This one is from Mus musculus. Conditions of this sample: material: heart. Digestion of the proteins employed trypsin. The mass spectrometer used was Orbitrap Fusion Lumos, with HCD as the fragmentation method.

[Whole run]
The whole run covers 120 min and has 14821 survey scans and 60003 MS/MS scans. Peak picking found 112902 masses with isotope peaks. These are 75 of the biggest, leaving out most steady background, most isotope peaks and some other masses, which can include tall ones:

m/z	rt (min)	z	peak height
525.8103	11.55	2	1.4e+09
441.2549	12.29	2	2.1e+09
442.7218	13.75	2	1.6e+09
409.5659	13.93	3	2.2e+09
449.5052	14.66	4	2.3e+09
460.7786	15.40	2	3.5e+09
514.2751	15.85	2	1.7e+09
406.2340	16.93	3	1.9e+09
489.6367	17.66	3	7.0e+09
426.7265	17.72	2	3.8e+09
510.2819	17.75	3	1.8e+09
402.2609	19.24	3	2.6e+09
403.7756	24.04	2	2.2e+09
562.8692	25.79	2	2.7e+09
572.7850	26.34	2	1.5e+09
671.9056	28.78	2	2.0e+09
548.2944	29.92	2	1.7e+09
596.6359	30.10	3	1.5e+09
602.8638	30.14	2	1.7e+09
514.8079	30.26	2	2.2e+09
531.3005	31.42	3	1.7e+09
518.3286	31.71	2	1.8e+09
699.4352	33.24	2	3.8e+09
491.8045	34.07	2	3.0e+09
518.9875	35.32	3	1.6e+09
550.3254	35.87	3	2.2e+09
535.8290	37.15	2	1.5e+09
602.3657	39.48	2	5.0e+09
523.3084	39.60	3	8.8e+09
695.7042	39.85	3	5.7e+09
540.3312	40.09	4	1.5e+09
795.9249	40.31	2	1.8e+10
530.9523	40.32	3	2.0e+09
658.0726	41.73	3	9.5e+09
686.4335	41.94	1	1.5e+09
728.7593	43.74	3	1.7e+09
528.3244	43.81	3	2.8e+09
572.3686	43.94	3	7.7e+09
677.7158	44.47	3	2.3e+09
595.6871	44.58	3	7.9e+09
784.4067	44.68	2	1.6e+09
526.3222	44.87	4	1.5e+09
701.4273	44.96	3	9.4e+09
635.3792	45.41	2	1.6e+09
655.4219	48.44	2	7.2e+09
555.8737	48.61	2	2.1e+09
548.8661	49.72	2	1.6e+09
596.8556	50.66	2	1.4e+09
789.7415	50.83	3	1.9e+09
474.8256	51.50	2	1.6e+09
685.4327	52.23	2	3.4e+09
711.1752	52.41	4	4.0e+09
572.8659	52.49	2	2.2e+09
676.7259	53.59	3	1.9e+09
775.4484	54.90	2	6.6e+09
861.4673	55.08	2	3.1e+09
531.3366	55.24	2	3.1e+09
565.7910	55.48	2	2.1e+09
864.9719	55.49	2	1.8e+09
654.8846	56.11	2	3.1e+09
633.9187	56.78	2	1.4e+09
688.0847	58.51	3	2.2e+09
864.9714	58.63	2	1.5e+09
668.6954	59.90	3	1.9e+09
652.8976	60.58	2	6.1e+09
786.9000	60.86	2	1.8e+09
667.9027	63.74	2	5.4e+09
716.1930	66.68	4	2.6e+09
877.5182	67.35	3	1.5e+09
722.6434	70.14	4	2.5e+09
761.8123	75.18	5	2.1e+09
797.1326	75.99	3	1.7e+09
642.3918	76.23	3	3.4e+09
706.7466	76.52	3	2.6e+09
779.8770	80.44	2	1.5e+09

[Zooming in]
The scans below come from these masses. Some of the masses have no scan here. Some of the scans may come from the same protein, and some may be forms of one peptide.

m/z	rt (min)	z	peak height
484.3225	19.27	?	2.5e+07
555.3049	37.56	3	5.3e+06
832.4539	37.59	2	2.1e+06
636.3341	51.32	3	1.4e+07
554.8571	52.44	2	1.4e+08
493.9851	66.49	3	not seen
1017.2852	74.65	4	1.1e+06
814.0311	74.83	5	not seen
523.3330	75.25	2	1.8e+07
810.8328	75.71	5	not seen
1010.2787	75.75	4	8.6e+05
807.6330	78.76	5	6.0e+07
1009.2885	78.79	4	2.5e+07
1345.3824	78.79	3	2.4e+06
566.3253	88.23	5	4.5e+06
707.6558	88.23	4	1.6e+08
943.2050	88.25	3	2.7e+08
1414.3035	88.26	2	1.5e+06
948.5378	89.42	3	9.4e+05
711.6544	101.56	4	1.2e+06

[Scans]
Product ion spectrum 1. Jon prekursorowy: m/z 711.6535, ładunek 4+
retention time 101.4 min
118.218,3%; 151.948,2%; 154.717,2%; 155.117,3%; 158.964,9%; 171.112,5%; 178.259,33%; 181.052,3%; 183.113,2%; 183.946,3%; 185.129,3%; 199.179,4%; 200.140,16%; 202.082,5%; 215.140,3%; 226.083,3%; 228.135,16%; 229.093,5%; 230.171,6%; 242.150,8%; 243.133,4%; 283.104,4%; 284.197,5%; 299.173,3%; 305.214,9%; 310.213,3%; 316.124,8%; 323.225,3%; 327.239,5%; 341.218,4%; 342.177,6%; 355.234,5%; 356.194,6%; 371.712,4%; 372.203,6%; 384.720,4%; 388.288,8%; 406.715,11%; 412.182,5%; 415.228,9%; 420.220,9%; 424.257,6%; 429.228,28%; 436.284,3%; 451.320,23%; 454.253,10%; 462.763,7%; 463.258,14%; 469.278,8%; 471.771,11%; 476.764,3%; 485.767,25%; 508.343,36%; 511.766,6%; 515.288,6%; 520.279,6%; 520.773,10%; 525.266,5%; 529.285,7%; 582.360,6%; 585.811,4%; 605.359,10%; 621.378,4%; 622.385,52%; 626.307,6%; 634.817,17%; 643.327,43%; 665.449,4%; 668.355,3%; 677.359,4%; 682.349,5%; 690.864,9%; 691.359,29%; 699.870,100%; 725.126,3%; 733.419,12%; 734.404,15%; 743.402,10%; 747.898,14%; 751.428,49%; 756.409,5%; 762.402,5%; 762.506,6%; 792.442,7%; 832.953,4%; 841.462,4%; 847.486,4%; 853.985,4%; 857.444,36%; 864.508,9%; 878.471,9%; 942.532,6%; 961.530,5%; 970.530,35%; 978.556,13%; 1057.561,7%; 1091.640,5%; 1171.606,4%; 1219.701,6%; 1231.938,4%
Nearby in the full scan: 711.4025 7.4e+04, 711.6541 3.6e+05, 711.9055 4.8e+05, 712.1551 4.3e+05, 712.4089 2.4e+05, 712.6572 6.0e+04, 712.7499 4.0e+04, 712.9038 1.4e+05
Sequence: (+304.21)-GH(+15.99)LDNISNNLLIGAINIENGK(+304.21), fair
From: Aconitate hydratase, mitochondrial (Aco2, Q99KI0), if the peptide is right
Peak labels: 699.87 -> b10++ | 622.39 -> y3+ | 751.43 -> y4+ | 643.33 -> b9++ | 508.34 -> y2+ | 857.44 -> b5+ | 970.53 -> b6+ | 691.36 -> b10-NH3++ | 429.23 -> b5++ | 485.77 -> b6++ | 451.32 -> y1+ | 634.82 -> b9-NH3++ | 228.14 -> NI internal | 200.14 -> NI-CO internal | 734.40 -> y4-NH3+ | 747.90 -> b11-NH3++ | 978.56 -> y6+ | 733.42 -> y4-H2O+ | 743.40 -> b4+ | 605.36 -> y3-NH3+ | 520.77 -> b7-NH3++ | 864.51 -> y5+ | 305.21 -> whole tag | 690.86 -> b10-H2O++ | 420.22 -> b5-H2O++ | 316.12 -> SNN internal | 242.15 -> IGA internal | 1057.56 -> b7+ | 529.29 -> b7++ | 515.29 -> b2+ | 356.19 -> GAIN internal | 372.20 -> b4++ | 1219.70 -> y9+ | 942.53 -> a6+ | 520.28 -> b7-H2O++ | 342.18 -> NNL internal | 284.20 -> LIG internal | 756.41 -> b11++ | 202.08 -> SN internal | 229.09 -> NN internal | 1091.64 -> y7+ | 171.11 -> IG internal | 355.23 -> LIGA internal | 961.53 -> y6-NH3+ | 847.49 -> y5-NH3+ | 841.46 -> b13++ | 832.95 -> b13-NH3++ | 341.22 -> NLL internal | 1171.61 -> b8+ | 243.13 -> IE internal | 476.76 -> b6-H2O++ | 185.13 -> AI internal | 215.14 -> IE-CO internal | 299.17 -> AIN internal

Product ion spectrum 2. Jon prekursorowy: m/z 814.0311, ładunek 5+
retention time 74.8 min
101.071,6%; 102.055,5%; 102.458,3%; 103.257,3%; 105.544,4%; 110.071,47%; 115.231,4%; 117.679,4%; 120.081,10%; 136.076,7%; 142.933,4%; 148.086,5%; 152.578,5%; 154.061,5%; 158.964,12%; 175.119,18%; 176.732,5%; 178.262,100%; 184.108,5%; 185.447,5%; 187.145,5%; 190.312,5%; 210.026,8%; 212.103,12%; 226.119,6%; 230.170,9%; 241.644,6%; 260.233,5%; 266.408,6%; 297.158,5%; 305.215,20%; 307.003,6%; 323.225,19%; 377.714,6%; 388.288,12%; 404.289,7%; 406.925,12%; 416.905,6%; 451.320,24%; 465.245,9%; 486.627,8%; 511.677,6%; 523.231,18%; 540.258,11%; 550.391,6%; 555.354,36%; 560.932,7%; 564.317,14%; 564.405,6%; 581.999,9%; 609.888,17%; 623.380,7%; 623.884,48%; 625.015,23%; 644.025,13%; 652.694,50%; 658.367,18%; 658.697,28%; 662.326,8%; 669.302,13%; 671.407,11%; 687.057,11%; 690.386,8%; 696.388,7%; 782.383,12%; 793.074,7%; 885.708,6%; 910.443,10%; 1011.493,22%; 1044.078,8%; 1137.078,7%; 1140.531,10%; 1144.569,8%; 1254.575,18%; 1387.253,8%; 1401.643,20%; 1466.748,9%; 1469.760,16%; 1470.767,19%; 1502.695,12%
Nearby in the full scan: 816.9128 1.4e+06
Sequence: (+304.21)-C(+57.02)VIK(+304.21)HPNGTQETILLNHTFNETQIEW(+31.99)FR, good
From: Aconitate hydratase, mitochondrial (Aco2, Q99KI0)
Peak labels: 623.88 -> b5++ | 110.07 -> imm. H | 555.35 -> b4++ | 658.70 -> b12+++ | 625.02 -> b11+++ | 1011.49 -> y7+ | 1401.64 -> y10+ | 305.22 -> whole tag | 175.12 -> y1+ | 1254.58 -> y9+ | 523.23 -> y3-NH3+ | 564.32 -> b2+ | 669.30 -> y4+ | 1502.70 -> y11+ | 212.10 -> PN internal | 782.38 -> y5+ | 540.26 -> y3+ | 910.44 -> y6+ | 1140.53 -> y8+ | 120.08 -> imm. F | 465.25 -> b1+ | 582.00 -> b10+++ | 486.63 -> b7+++ | 1044.08 -> b13++ | 696.39 -> b13+++ | 101.07 -> imm. Q | 102.06 -> imm. E | 184.11 -> PN-CO internal

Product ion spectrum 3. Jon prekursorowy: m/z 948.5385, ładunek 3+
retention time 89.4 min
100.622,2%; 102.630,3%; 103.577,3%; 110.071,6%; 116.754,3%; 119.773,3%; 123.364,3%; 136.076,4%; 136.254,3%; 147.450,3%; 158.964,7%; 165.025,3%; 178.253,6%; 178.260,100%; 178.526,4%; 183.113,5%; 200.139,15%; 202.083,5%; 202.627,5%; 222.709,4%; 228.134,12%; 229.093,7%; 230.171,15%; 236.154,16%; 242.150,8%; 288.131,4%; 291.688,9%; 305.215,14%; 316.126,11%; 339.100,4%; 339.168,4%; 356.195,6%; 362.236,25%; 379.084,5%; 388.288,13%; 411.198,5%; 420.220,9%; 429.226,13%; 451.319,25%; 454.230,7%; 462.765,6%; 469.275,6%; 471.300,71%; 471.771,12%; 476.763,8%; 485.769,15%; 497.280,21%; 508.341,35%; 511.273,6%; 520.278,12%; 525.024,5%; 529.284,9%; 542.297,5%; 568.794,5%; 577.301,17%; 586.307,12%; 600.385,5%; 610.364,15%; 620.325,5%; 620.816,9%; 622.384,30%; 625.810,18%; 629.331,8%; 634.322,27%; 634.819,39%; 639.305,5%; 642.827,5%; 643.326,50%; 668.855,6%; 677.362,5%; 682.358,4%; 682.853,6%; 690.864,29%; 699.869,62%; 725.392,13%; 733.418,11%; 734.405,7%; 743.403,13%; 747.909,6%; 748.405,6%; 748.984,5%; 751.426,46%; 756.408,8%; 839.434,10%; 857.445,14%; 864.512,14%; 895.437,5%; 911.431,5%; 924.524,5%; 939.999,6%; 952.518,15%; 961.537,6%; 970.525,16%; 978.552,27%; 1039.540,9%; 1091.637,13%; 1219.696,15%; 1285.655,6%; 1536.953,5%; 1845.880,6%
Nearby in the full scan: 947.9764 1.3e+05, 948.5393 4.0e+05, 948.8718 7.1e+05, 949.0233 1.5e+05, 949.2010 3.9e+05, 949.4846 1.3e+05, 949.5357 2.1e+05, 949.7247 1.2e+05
Sequence: (+304.21)-GH(+15.99)LDNISNNLLIGAINIENGK(+304.21), fair
From: Aconitate hydratase, mitochondrial (Aco2, Q99KI0), if the peptide is right
Peak labels: 699.87 -> b10++ | 643.33 -> b9++ | 751.43 -> y4+ | 634.82 -> b9-NH3++ | 508.34 -> y2+ | 622.38 -> y3+ | 690.86 -> b10-H2O++ | 634.32 -> b9-H2O++ | 978.55 -> y6+ | 451.32 -> y1+ | 362.24 -> b1+ | 497.28 -> b2-H2O+ | 577.30 -> b8-H2O++ | 970.53 -> b6+ | 1219.70 -> y9+ | 485.77 -> b6++ | 952.52 -> b6-H2O+ | 200.14 -> NI-CO internal | 864.51 -> y5+ | 857.45 -> b5+ | 305.22 -> whole tag | 429.23 -> b5++ | 725.39 -> b4-H2O+ | 1091.64 -> y7+ | 743.40 -> b4+ | 520.28 -> b7-H2O++ | 228.13 -> NI internal | 586.31 -> b8++ | 733.42 -> y4-H2O+ | 316.13 -> SNN internal | 839.43 -> b5-H2O+ | 1039.54 -> b7-H2O+ | 529.28 -> b7++ | 420.22 -> b5-H2O++ | 756.41 -> b11++ | 242.15 -> IGA internal | 476.76 -> b6-H2O++ | 734.41 -> y4-NH3+ | 229.09 -> NN internal | 356.20 -> GAIN internal | 1285.66 -> b9+ | 961.54 -> y6-NH3+ | 110.07 -> imm. H | 202.08 -> SN internal | 600.39 -> a3+ | 924.52 -> b15-H2O++

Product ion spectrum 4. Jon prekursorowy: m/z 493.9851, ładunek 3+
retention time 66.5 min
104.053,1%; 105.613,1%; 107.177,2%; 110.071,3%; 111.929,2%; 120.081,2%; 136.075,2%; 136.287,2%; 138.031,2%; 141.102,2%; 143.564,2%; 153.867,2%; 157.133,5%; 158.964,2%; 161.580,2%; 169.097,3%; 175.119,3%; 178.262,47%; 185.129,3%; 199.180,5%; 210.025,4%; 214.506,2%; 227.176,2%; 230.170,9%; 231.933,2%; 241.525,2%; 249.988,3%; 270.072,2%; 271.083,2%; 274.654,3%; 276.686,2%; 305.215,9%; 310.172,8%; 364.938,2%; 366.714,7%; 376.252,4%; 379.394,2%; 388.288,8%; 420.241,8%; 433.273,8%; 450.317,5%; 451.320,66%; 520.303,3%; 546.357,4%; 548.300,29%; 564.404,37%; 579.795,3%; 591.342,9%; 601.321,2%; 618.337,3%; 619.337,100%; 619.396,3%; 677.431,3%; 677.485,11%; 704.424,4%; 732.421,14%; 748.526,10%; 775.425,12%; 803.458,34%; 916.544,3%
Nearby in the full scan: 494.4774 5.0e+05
Sequence: (+304.21)-DQAIALLK(+304.21), firm
From: Tensin-2 (Tns2, Q8CGB6)
Peak labels: 619.34 -> b3+ | 451.32 -> y1+ | 564.40 -> y2+ | 803.46 -> b5+ | 548.30 -> b2+ | 732.42 -> b4+ | 677.49 -> y3+ | 748.53 -> y4+ | 305.22 -> whole tag | 591.34 -> a3+ | 420.24 -> b1+ | 199.18 -> LL-CO internal | 157.13 -> AI-CO internal | 704.42 -> a4+ | 520.30 -> a2+ | 916.54 -> b6+ | 185.13 -> AI internal | 601.32 -> b3-H2O+ | 227.18 -> LL internal

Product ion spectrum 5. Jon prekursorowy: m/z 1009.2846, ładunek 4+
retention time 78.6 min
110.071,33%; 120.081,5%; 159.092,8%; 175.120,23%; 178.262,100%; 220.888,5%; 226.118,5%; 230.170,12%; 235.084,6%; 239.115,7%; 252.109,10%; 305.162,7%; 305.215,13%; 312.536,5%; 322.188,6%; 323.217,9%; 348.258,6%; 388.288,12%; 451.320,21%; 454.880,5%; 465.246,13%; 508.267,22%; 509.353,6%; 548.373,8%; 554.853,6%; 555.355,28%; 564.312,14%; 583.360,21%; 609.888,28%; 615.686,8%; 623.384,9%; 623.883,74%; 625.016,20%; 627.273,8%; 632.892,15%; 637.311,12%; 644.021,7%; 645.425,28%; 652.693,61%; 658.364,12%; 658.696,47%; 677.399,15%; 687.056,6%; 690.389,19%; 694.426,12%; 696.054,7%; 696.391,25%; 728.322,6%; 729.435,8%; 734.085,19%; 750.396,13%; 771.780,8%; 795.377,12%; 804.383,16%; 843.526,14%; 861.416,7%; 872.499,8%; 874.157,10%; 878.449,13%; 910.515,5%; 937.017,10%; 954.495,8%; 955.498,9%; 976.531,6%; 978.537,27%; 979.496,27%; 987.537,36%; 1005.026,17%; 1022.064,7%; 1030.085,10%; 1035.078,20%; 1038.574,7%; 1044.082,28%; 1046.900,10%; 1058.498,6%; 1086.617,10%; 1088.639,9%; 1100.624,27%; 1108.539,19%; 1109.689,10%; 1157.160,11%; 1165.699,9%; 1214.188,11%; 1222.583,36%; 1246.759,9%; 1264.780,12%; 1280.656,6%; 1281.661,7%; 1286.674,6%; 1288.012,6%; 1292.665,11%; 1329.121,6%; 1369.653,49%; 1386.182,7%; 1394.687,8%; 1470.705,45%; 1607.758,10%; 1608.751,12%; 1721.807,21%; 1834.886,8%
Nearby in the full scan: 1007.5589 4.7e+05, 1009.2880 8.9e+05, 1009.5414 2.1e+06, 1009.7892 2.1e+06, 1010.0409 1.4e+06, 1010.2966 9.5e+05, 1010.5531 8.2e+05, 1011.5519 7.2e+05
Against scan 2, the neutral mass is about 32.01 Da lighter. The peaks in common include that scan's b2+, b4++, b5++, b11+++, b12+++, b13++, b13+++ and y1+. Shifted by that mass: that scan's y6+ to 878.45, y7+ to 979.50, y8+ to 1108.54, y9+ to 1222.58, y10+ to 1369.65.
Sequence: (+304.21)-C(+57.02)VIK(+304.21)HPNGTQETILLNHTFNETQIEWFR, firm
From: Aconitate hydratase, mitochondrial (Aco2, Q99KI0)
Peak labels: 623.88 -> b5++ | 1369.65 -> y10+ | 658.70 -> b12+++ | 1470.71 -> y11+ | 987.54 -> b12++ | 1222.58 -> y9+ | 110.07 -> imm. H | 1044.08 -> b13++ | 555.36 -> b4++ | 979.50 -> y7+ | 978.54 -> b12-H2O++ | 1100.62 -> b14++ | 696.39 -> b13+++ | 175.12 -> y1+ | 508.27 -> y3+ | 1721.81 -> y13+ | 625.02 -> b11+++ | 1035.08 -> b13-H2O++ | 1108.54 -> y8+ | 734.09 -> b14+++ | 1005.03 -> precursor-NH3++++ | 804.38 -> y12++ | 677.40 -> b3+ | 564.31 -> b2+ | 305.22 -> whole tag | 465.25 -> b1+ | 878.45 -> y6+ | 750.40 -> y5+ | 1608.75 -> y12+ isotope | 637.31 -> y4+ | 795.38 -> y12-H2O++ | 1214.19 -> b16++ | 1157.16 -> b15++ | 937.02 -> b11++ | 1109.69 -> b4+ | 1607.76 -> y12+ | 252.11 -> NH internal | 1246.76 -> b5+ | 1394.69 -> y23++ | 1834.89 -> y14+ | 729.44 -> b7++ | 771.78 -> b15+++ | 872.50 -> b10++ | 159.09 -> imm. W | 627.27 -> PNGTQE internal | 305.16 -> y2-NH3+ | 1386.18 -> y23-NH3++ | 239.12 -> HT internal | 861.42 -> y13++ | 322.19 -> y2+ | 120.08 -> imm. F

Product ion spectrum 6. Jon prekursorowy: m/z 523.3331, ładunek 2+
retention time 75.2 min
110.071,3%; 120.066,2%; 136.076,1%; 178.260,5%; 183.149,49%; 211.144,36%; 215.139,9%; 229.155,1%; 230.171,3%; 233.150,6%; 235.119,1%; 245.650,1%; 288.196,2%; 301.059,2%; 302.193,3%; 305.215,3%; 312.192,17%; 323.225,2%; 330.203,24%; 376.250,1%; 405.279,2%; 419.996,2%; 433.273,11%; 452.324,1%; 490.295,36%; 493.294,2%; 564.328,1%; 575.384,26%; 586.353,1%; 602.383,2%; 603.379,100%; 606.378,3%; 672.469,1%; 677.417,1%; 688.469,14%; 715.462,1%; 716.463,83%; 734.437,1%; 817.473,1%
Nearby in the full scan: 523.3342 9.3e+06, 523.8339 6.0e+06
Sequence: (+304.21)-QGLLPLT, firm
From: Aconitate hydratase, mitochondrial (Aco2, Q99KI0) (or a close relative)
Peak labels: 603.38 -> b3+ | 716.46 -> b4+ | 183.15 -> LP-CO internal | 490.30 -> b2+ | 211.14 -> LP internal | 575.38 -> a3+ | 330.20 -> y3+ | 312.19 -> y3-H2O+ | 688.47 -> a4+ | 433.27 -> b1+ | 215.14 -> y2-H2O+ | 233.15 -> y2+ | 305.22 -> whole tag | 120.07 -> y1+ | 405.28 -> a1+ | 586.35 -> b3-NH3+

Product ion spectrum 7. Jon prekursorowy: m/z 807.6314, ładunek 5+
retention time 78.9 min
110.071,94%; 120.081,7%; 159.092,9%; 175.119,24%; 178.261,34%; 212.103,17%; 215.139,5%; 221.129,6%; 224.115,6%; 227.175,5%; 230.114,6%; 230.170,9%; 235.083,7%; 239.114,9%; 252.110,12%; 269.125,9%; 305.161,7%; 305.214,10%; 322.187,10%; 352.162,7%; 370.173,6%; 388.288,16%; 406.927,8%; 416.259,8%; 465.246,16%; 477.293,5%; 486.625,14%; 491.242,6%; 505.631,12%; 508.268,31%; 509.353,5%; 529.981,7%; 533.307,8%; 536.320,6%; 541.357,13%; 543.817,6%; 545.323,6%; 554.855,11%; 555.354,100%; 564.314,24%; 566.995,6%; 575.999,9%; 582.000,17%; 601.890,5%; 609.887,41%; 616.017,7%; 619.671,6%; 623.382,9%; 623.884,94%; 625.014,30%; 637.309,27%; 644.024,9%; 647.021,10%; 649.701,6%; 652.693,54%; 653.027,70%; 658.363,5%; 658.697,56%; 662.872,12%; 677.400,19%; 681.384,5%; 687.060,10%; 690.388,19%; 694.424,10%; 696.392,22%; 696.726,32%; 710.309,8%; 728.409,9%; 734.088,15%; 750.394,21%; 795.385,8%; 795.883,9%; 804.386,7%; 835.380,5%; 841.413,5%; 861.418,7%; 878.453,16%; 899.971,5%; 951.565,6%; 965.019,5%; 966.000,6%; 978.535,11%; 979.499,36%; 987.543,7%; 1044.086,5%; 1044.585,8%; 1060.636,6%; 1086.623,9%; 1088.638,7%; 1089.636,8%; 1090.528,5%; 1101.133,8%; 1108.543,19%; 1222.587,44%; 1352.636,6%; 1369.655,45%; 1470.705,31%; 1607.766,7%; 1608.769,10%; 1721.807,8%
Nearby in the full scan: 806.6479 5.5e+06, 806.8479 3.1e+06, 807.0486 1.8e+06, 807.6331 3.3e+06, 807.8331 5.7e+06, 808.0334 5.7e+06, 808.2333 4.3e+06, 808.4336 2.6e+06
Same neutral mass as scan 5, in a different charge state and at about the same time. The peaks in common include scan 5's y7+, y8+, y9+, y10+, y11+, y12+, y12++ and y13+.
Sequence: (+304.21)-C(+57.02)VIK(+304.21)HPNGTQETILLNHTFNETQIEWFR, firm
From: Aconitate hydratase, mitochondrial (Aco2, Q99KI0)
Peak labels: 555.35 -> b4++ | 623.88 -> b5++ | 110.07 -> imm. H | 658.70 -> b12+++ | 1369.66 -> y10+ | 1222.59 -> y9+ | 979.50 -> y7+ | 696.73 -> b13+++ isotope | 1470.71 -> y11+ | 508.27 -> y3+ | 625.01 -> b11+++ | 637.31 -> y4+ | 175.12 -> y1+ | 564.31 -> b2+ | 696.39 -> b13+++ | 750.39 -> y5+ | 1108.54 -> y8+ | 677.40 -> b3+ | 212.10 -> PN internal | 582.00 -> b10+++ | 878.45 -> y6+ | 465.25 -> b1+ | 734.09 -> b14+++ | 486.63 -> b7+++ | 252.11 -> NH internal | 505.63 -> b8+++ | 978.54 -> b12-H2O++ | 322.19 -> y2+ | 305.21 -> whole tag | 1608.77 -> y12+ isotope | 159.09 -> imm. W | 795.88 -> y12-H2O++ isotope | 239.11 -> HT internal | 269.13 -> PNG internal | 416.26 -> b5+++ | 795.39 -> y12-H2O++ | 1044.59 -> b13++ isotope | 1721.81 -> y13+ | 120.08 -> imm. F | 305.16 -> y2-NH3+ | 1607.77 -> y12+ | 987.54 -> b12++ | 804.39 -> y12++ | 370.17 -> PNGT internal | 230.11 -> TQ internal | 491.24 -> y3-NH3+ | 1352.64 -> y10-NH3+ | 536.32 -> a2+ | 224.12 -> NH-CO internal | 1044.09 -> b13++ | 227.18 -> IL internal | 215.14 -> TI internal | 1090.53 -> y8-H2O+

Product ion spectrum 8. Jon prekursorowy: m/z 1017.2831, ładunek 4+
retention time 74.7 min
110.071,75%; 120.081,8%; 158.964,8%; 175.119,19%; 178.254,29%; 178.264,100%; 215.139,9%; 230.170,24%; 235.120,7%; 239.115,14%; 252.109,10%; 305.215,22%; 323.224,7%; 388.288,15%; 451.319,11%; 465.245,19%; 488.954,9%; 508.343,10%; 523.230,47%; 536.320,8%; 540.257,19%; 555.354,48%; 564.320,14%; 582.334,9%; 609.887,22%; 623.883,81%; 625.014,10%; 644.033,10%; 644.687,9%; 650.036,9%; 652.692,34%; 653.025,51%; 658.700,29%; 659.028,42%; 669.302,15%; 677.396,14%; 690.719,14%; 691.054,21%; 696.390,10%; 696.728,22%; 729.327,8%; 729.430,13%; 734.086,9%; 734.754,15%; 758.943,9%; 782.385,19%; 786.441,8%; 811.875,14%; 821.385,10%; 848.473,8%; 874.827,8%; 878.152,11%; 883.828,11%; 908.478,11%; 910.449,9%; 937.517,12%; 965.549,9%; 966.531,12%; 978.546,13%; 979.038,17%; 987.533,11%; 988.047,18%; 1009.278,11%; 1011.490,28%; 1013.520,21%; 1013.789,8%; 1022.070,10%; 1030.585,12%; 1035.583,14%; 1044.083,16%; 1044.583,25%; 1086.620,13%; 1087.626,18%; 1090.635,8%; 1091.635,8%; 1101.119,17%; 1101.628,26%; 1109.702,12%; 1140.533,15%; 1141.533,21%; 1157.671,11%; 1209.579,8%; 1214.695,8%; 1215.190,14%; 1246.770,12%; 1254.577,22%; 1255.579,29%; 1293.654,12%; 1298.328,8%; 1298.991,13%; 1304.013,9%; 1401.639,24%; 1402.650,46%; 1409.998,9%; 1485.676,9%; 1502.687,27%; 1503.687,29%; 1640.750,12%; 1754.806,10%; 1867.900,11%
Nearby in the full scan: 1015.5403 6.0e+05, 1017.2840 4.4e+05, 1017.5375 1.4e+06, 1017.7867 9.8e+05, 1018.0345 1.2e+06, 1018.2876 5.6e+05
Same neutral mass as scan 2, in a different charge state and at about the same time. Recurring here: that scan's y4+, y5+, y6+, y7+, y8+, y9+, y10+ and y11+.
Sequence: (+304.21)-C(+57.02)VIK(+304.21)HPNGTQETILLNHTFNETQIEW(+31.99)FR, good
From: Aconitate hydratase, mitochondrial (Aco2, Q99KI0)
Peak labels: 623.88 -> b5++ | 110.07 -> imm. H | 555.35 -> b4++ | 523.23 -> y3-NH3+ | 659.03 -> b12+++ isotope | 1255.58 -> y9+ isotope | 1503.69 -> y11+ isotope | 658.70 -> b12+++ | 1011.49 -> y7+ | 1502.69 -> y11+ | 1044.58 -> b13++ isotope | 1401.64 -> y10+ | 1254.58 -> y9+ | 305.22 -> whole tag | 696.73 -> b13+++ isotope | 1141.53 -> y8+ isotope | 465.25 -> b1+ | 540.26 -> y3+ | 782.39 -> y5+ | 175.12 -> y1+ | 1044.08 -> b13++ | 1140.53 -> y8+ | 669.30 -> y4+ | 564.32 -> b2+ | 677.40 -> b3+ | 729.43 -> b7++ | 1109.70 -> b4+ | 1246.77 -> b5+ | 987.53 -> b12++ | 625.01 -> b11+++ | 696.39 -> b13+++ | 910.45 -> y6+ | 734.09 -> b14+++ | 1485.68 -> y11-NH3+ | 120.08 -> imm. F | 536.32 -> a2+

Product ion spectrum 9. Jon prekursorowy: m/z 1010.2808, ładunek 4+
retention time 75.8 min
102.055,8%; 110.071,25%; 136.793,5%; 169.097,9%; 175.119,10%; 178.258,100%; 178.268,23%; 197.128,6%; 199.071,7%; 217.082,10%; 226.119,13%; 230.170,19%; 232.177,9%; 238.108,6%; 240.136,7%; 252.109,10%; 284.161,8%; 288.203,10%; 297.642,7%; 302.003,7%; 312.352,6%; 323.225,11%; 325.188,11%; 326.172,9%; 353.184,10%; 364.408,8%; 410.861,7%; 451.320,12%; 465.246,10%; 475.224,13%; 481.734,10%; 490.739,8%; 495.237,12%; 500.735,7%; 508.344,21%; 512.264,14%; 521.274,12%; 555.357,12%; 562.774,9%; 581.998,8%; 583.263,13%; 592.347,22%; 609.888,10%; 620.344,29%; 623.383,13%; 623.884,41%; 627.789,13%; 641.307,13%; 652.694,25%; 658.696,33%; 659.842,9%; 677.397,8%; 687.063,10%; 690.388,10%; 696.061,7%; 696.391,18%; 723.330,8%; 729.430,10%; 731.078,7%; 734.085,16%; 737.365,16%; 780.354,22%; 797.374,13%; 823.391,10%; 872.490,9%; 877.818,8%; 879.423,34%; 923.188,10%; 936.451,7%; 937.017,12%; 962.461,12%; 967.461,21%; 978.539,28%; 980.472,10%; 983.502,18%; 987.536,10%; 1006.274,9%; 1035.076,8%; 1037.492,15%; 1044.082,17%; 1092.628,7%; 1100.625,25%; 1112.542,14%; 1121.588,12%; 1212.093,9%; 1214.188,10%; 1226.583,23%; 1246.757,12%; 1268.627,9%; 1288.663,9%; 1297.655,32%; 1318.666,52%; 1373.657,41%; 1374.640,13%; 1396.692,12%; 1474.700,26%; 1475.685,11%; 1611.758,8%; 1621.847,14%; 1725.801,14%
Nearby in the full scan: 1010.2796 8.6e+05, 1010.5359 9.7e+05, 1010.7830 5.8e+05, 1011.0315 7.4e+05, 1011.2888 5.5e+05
Relative to scan 7, this peptide measures about 3.97 Da heavier. Recurring here: that scan's b5++, b10+++, b12++, b12+++, b13++, b13+++, b14+++ and y1+. Shifted by that mass: scan 7's y8+ to 1112.54, y9+ to 1226.58, y10+ to 1373.66, y11+ to 1474.70, y12+ to 1611.76.
Sequence: (+304.21)-C(+57.02)VIK(+304.21)HPNGTQETILLNHTFNETQIEW(+3.99)FR, good
From: Aconitate hydratase, mitochondrial (Aco2, Q99KI0)
Peak labels: 1373.66 -> y10+ | 623.88 -> b5++ | 658.70 -> b12+++ | 978.54 -> b12-H2O++ | 1474.70 -> y11+ | 110.07 -> imm. H | 1100.63 -> b14++ | 1226.58 -> y9+ | 983.50 -> y7+ | 696.39 -> b13+++ | 1044.08 -> b13++ | 734.09 -> b14+++ | 737.37 -> y5-NH3+ | 512.26 -> y3+ | 1725.80 -> y13+ | 1112.54 -> y8+ | 641.31 -> y4+ | 797.37 -> y12-H2O++ | 495.24 -> y3-NH3+ | 1246.76 -> b5+ | 937.02 -> b11++ | 1396.69 -> y23++ | 555.36 -> b4++ | 987.54 -> b12++ | 729.43 -> b7++ | 465.25 -> b1+ | 1214.19 -> b16++ | 175.12 -> y1+ | 1288.66 -> b27+++ | 1212.09 -> y19++ | 872.49 -> b10++ | 102.06 -> imm. E | 677.40 -> b3+ | 1035.08 -> b13-H2O++ | 1611.76 -> y12+ | 582.00 -> b10+++

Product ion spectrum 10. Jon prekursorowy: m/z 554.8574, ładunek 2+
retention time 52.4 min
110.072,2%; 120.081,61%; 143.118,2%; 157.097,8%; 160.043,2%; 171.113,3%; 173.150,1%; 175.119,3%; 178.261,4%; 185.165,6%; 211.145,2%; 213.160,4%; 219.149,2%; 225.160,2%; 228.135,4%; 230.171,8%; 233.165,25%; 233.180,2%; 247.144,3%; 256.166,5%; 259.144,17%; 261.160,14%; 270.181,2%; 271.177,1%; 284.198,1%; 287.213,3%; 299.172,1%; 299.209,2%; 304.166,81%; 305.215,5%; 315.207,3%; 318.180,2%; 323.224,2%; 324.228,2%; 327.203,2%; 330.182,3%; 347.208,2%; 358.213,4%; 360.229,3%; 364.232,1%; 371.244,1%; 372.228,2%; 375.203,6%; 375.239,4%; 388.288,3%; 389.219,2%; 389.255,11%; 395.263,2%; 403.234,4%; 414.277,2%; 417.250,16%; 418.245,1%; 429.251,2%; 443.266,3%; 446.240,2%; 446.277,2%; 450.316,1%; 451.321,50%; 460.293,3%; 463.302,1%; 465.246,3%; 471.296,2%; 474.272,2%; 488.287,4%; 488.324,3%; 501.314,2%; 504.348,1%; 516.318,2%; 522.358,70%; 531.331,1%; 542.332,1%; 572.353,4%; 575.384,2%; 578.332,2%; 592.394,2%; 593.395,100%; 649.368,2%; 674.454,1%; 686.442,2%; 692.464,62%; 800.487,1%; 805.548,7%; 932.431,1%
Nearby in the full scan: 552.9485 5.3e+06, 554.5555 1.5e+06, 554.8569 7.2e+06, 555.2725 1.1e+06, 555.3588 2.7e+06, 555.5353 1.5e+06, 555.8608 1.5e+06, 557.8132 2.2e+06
Sequence: none found

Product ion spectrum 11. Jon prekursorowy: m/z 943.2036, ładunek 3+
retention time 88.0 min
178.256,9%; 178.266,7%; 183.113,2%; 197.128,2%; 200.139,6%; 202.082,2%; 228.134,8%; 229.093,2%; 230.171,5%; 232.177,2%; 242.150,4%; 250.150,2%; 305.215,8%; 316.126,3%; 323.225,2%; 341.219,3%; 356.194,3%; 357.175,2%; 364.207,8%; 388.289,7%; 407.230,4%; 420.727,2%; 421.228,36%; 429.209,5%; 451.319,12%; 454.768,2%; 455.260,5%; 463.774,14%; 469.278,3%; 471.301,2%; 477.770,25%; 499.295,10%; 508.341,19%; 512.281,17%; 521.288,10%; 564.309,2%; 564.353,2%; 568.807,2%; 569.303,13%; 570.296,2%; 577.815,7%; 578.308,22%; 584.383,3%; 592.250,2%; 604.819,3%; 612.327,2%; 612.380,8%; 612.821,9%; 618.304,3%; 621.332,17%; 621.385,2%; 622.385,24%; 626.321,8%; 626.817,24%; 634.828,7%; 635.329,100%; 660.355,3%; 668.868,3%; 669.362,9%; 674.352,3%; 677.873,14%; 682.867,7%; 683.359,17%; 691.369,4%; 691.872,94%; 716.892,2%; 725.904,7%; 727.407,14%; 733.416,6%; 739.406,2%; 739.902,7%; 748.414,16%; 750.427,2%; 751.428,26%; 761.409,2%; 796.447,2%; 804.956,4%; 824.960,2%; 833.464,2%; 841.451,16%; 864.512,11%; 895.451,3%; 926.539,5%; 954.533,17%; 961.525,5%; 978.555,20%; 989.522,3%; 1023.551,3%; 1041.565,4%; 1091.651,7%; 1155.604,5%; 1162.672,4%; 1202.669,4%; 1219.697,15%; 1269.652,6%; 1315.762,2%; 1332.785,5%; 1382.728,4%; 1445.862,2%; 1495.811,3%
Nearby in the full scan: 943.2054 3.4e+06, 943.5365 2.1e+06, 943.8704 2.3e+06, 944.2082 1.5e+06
Sequence: (+304.21)-GHLDNISNNLLIGAINIENGK(+304.21), firm
From: Aconitate hydratase, mitochondrial (Aco2, Q99KI0)
Peak labels: 635.33 -> b9++ | 691.87 -> b10++ | 421.23 -> b5++ | 751.43 -> y4+ | 477.77 -> b6++ | 626.82 -> b9-NH3++ | 622.39 -> y3+ | 578.31 -> b8++ | 978.56 -> y6+ | 508.34 -> y2+ | 954.53 -> b6+ | 683.36 -> b10-NH3++ | 512.28 -> b7-H2O++ | 841.45 -> b5+ | 748.41 -> b11++ | 1219.70 -> y9+ | 727.41 -> b4+ | 569.30 -> b8-H2O++ | 451.32 -> y1+ | 864.51 -> y5+ | 499.30 -> b2+ | 521.29 -> b7++ | 305.22 -> whole tag | 228.13 -> NI internal | 612.38 -> b3+ | 626.32 -> b9-H2O++ | 364.21 -> b4++ | 682.87 -> b10-H2O++ | 739.90 -> b11-NH3++ | 1269.65 -> b9+ | 200.14 -> NI-CO internal | 733.42 -> y4-H2O+ | 926.54 -> a6+ | 455.26 -> NNLL internal | 429.21 -> NISN internal | 1332.79 -> y10+ | 1155.60 -> b8+ | 961.53 -> y6-NH3+ | 1382.73 -> b10+ | 1162.67 -> y8+ | 1041.57 -> b7+ | 242.15 -> IGA internal | 804.96 -> b12++ | 1202.67 -> y9-NH3+ | 341.22 -> NLL internal | 1495.81 -> b11+ | 356.19 -> GAIN internal | 316.13 -> SNN internal | 1023.55 -> b7-H2O+ | 584.38 -> a3+ | 796.45 -> b12-NH3++ | 833.46 -> b13++ | 824.96 -> b13-NH3++ | 229.09 -> NN internal | 1315.76 -> y10-NH3+ | 357.18 -> NIE internal | 471.30 -> a2+ | 739.41 -> b11-H2O++ | 202.08 -> SN internal | 1445.86 -> y11+ | 250.15 -> b2++

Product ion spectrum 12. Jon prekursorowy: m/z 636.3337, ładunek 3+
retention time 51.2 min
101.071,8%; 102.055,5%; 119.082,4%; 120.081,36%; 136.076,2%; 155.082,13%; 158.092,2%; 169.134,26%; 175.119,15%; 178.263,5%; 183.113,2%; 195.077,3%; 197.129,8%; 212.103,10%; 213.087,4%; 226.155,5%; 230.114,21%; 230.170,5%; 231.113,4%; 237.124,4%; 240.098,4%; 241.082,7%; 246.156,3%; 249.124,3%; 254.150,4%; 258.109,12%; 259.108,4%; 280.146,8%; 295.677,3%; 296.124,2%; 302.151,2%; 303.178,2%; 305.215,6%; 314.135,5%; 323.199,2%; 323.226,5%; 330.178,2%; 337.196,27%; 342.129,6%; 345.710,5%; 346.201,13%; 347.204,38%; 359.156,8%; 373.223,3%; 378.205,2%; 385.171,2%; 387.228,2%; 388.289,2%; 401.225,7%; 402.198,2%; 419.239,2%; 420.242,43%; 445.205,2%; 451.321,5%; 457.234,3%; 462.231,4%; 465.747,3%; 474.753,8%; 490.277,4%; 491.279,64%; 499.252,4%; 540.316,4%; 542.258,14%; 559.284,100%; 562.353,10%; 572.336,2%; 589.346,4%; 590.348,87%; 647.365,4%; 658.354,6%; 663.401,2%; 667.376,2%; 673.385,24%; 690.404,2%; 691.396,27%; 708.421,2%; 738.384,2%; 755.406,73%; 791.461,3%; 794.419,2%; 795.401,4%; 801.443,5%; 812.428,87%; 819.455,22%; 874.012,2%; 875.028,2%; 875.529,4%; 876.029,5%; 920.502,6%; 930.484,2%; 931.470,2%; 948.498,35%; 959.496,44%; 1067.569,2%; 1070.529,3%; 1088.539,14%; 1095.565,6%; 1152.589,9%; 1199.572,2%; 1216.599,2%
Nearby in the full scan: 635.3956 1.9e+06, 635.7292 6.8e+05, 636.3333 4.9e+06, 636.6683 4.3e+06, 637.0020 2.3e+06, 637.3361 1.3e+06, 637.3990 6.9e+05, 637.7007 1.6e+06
Sequence: (+304.21)-N(+0.98)AVTQEFGPVPDTAR, firm
From: Aconitate hydratase, mitochondrial (Aco2, Q99KI0)
Peak labels: 559.28 -> y5+ | 590.35 -> b3+ | 812.43 -> y8+ | 755.41 -> y7+ | 491.28 -> b2+ | 959.50 -> y9+ | 420.24 -> b1+ | 347.20 -> y3+ | 120.08 -> imm. F | 948.50 -> b6+ | 691.40 -> b4+ | 169.13 -> PV-CO internal | 673.39 -> b4-H2O+ | 819.46 -> b5+ | 230.11 -> TQ internal | 175.12 -> y1+ | 1088.54 -> y10+ | 542.26 -> y5-NH3+ | 155.08 -> GP internal | 258.11 -> QE internal | 562.35 -> a3+ | 212.10 -> TQ-H2O internal | 1152.59 -> b8+ | 280.15 -> y5++ | 359.16 -> TQE internal | 101.07 -> imm. Q | 197.13 -> PV internal | 658.35 -> y6+ | 305.22 -> whole tag | 920.50 -> a6+ | 1095.57 -> b7+ | 102.06 -> imm. E | 801.44 -> b5-H2O+ | 314.14 -> PDT internal | 795.40 -> y8-NH3+ | 240.10 -> QE-H2O internal | 213.09 -> PD internal | 254.15 -> GPV internal | 462.23 -> y4+ | 1070.53 -> y10-H2O+ | 791.46 -> a5+ | 246.16 -> y2+ | 378.21 -> y7++ | 385.17 -> PDTA internal | 930.48 -> b6-H2O+ | 572.34 -> b3-H2O+ | 931.47 -> b6-NH3+ | 1067.57 -> a7+ | 738.38 -> y7-NH3+ | 158.09 -> y1-NH3+ | 296.12 -> PDT-H2O internal | 1216.60 -> y11+ | 330.18 -> y3-NH3+ | 302.15 -> FGP internal | 794.42 -> y8-H2O+ | 445.21 -> y4-NH3+ | 1199.57 -> y11-NH3+ | 663.40 -> a4+

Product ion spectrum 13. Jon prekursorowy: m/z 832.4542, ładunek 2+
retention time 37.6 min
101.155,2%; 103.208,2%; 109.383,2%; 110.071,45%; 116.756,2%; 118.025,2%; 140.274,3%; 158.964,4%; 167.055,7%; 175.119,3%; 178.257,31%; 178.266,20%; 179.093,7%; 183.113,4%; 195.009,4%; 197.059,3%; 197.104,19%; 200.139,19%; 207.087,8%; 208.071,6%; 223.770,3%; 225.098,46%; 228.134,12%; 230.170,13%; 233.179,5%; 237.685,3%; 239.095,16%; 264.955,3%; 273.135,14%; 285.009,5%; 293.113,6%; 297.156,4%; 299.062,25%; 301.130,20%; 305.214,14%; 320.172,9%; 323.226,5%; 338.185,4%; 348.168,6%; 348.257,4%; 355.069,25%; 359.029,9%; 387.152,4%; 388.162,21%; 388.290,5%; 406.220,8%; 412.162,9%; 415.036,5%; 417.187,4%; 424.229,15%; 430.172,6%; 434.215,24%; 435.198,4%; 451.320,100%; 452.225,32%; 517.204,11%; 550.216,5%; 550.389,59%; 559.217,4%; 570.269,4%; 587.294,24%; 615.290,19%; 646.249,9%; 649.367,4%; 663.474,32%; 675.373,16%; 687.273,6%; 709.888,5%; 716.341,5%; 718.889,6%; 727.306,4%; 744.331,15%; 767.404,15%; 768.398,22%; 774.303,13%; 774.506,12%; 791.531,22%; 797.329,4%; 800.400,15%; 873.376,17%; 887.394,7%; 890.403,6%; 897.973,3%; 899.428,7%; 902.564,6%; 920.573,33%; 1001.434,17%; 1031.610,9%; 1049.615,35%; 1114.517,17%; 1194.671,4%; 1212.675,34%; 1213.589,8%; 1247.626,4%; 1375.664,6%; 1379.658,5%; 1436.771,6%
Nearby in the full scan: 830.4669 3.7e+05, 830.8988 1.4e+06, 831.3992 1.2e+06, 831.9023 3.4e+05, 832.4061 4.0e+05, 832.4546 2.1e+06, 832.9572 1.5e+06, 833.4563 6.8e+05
Sequence: NISHYEEQLVK(+304.21), firm
From: cAMP-dependent protein kinase type II-alpha regulatory subunit (Prkar2a, P12367)
Peak labels: 451.32 -> y1+ | 550.39 -> y2+ | 225.10 -> SH internal | 110.07 -> imm. H | 1049.62 -> y6+ | 1212.68 -> y7+ | 920.57 -> y5+ | 663.47 -> y3+ | 452.23 -> b4+ | 587.29 -> a5+ | 434.22 -> b4-H2O+ | 791.53 -> y4+ | 388.16 -> SHY internal | 301.13 -> HY internal | 615.29 -> b5+ | 197.10 -> SH-CO internal | 200.14 -> a2+ | 1001.43 -> b8+ | 1114.52 -> b9+ | 873.38 -> b7+ | 675.37 -> y8++ | 744.33 -> b6+ | 424.23 -> a4+ | 273.14 -> HY-CO internal | 305.21 -> whole tag | 774.51 -> y4-NH3+ | 228.13 -> b2+ | 517.20 -> SHYE internal | 1031.61 -> y6-H2O+ | 412.16 -> HYE-H2O internal | 320.17 -> ISH-H2O internal | 207.09 -> SH-H2O internal | 1213.59 -> b10+ | 902.56 -> y5-H2O+ | 293.11 -> YE internal | 718.89 -> y9++ | 1436.77 -> y9+ | 430.17 -> HYE internal | 709.89 -> y9-H2O++ | 550.22 -> YEEQ internal | 716.34 -> a6+ | 559.22 -> HYEE internal | 435.20 -> b4-NH3+ | 387.15 -> EEQ internal | 297.16 -> b3-H2O+ | 727.31 -> b6-NH3+ | 1194.67 -> y7-H2O+ | 338.19 -> ISH internal

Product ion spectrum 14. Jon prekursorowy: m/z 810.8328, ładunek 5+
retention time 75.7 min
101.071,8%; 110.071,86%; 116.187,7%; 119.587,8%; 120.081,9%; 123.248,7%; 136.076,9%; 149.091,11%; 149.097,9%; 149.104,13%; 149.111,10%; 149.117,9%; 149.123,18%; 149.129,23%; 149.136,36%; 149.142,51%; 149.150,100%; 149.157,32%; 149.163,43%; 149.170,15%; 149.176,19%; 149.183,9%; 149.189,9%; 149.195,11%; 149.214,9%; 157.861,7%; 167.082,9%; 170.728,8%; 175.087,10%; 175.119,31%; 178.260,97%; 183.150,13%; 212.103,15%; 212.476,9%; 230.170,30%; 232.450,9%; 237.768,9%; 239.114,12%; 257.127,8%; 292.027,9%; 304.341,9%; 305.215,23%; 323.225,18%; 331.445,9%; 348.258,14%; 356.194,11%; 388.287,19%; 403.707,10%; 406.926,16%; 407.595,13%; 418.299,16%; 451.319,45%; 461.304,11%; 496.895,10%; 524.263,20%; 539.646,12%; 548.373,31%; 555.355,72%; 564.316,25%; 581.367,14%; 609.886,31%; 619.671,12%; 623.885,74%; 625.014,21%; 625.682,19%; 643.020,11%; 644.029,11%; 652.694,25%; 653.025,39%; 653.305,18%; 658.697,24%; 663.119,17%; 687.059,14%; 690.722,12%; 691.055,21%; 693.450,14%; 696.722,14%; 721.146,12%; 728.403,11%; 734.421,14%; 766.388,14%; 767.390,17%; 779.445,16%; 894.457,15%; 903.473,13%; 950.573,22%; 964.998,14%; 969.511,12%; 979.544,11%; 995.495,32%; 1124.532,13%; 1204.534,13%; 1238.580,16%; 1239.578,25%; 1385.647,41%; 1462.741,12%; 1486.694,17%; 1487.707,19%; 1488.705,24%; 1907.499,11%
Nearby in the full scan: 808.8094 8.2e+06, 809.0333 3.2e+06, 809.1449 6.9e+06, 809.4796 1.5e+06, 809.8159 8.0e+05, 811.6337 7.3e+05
Relative to scan 7, this peptide measures about 16.01 Da heavier. The peaks in common include scan 7's b2+, b4++, b5++, b11+++, b12+++ and y1+. Shifted by that mass: scan 7's y3+ to 524.26, y4+ to 653.31, y5+ to 766.39, y6+ to 894.46, y7+ to 995.50.
Sequence: (+304.21)-C(+57.02)VIK(+304.21)HPNGTQETILLNHTFNETQIEW(+15.99)FR, fair
From: Aconitate hydratase, mitochondrial (Aco2, Q99KI0), if the peptide is right
Peak labels: 110.07 -> imm. H | 623.89 -> b5++ | 555.36 -> b4++ | 1385.65 -> y10+ | 995.50 -> y7+ | 175.12 -> y1+ | 564.32 -> b2+ | 1239.58 -> y9+ isotope | 1488.71 -> y11+ 2nd isotope | 658.70 -> b12+++ | 305.22 -> whole tag | 625.01 -> b11+++ | 524.26 -> y3+ | 1487.71 -> y11+ isotope | 653.31 -> y4+ | 1486.69 -> y11+ | 1238.58 -> y9+ | 894.46 -> y6+ | 766.39 -> y5+ | 1124.53 -> y8+ | 120.08 -> imm. F | 101.07 -> imm. Q

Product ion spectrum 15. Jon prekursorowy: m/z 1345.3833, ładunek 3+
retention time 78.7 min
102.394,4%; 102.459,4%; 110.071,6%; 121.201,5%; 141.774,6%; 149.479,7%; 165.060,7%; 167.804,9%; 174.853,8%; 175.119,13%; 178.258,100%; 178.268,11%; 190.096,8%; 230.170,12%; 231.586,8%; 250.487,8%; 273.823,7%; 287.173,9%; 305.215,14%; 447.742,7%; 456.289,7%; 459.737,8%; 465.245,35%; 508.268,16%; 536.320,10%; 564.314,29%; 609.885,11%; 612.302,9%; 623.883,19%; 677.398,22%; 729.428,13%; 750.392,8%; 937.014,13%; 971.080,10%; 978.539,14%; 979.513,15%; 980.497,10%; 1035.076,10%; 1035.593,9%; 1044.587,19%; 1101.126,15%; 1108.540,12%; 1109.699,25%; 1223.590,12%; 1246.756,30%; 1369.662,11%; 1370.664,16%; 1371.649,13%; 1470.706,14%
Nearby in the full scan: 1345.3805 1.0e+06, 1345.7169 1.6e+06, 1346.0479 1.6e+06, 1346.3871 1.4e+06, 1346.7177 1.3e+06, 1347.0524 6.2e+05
The same neutral mass as scan 7, in a different charge state and at about the same time. Shared peaks include scan 7's b3+, b5++, y1+, y3+, y5+, y8+, y10+ and y11+.
Sequence: (+304.21)-C(+57.02)VIK(+304.21)HPNGTQETILLNHTFNETQIEWFR, firm
From: Aconitate hydratase, mitochondrial (Aco2, Q99KI0)
Peak labels: 465.25 -> b1+ | 1246.76 -> b5+ | 564.31 -> b2+ | 1109.70 -> b4+ | 677.40 -> b3+ | 623.88 -> b5++ | 1370.66 -> y10+ isotope | 508.27 -> y3+ | 305.22 -> whole tag | 978.54 -> b12-H2O++ | 1470.71 -> y11+ | 175.12 -> y1+ | 729.43 -> b7++ | 937.01 -> b11++ | 1108.54 -> y8+ | 1369.66 -> y10+ | 536.32 -> a2+ | 1035.08 -> b13-H2O++ | 750.39 -> y5+ | 110.07 -> imm. H

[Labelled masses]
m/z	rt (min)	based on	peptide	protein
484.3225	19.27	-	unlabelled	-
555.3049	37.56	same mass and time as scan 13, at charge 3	NISHYEEQLVK(+304.21)	Prkar2a
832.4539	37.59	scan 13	NISHYEEQLVK(+304.21)	Prkar2a
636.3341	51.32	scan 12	(+304.21)-N(+0.98)AVTQEFGPVPDTAR	Aco2
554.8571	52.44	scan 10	unlabelled	-
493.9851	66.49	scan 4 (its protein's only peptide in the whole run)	(+304.21)-DQAIALLK(+304.21)	Tns2 (rests on one peptide)
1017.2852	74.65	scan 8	(+304.21)-C(+57.02)VIK(+304.21)HPNGTQETILLNHTFNETQIEW(+31.99)FR	Aco2
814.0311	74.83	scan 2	(+304.21)-C(+57.02)VIK(+304.21)HPNGTQETILLNHTFNETQIEW(+31.99)FR	Aco2
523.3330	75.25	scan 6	(+304.21)-QGLLPLT	Aco2 (or a close relative)
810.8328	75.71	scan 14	(+304.21)-C(+57.02)VIK(+304.21)HPNGTQETILLNHTFNETQIEW(+15.99)FR (uncertain)	Aco2, if the peptide is right
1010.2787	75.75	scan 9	(+304.21)-C(+57.02)VIK(+304.21)HPNGTQETILLNHTFNETQIEW(+3.99)FR	Aco2
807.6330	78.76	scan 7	(+304.21)-C(+57.02)VIK(+304.21)HPNGTQETILLNHTFNETQIEWFR	Aco2
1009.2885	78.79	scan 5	(+304.21)-C(+57.02)VIK(+304.21)HPNGTQETILLNHTFNETQIEWFR	Aco2
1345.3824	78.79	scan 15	(+304.21)-C(+57.02)VIK(+304.21)HPNGTQETILLNHTFNETQIEWFR	Aco2
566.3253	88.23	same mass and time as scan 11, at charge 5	(+304.21)-GHLDNISNNLLIGAINIENGK(+304.21)	Aco2
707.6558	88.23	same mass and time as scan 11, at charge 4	(+304.21)-GHLDNISNNLLIGAINIENGK(+304.21)	Aco2
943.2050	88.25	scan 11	(+304.21)-GHLDNISNNLLIGAINIENGK(+304.21)	Aco2
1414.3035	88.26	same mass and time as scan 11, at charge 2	(+304.21)-GHLDNISNNLLIGAINIENGK(+304.21)	Aco2
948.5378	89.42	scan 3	(+304.21)-GH(+15.99)LDNISNNLLIGAINIENGK(+304.21) (uncertain)	Aco2, if the peptide is right
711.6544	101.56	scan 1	(+304.21)-GH(+15.99)LDNISNNLLIGAINIENGK(+304.21) (uncertain)	Aco2, if the peptide is right

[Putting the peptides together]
- Scans 2, 5, 6, 7, 8, 9, 11, 12 and 15: 4 peptides of Aconitate hydratase, mitochondrial (Aco2, Q99KI0). These scans cover residues 608-628, 634-648, 702-708 and 740-767 of its 780 residues. 1 of the peptides could also come from a close relative. Scans 1, 3 and 14 may belong here too.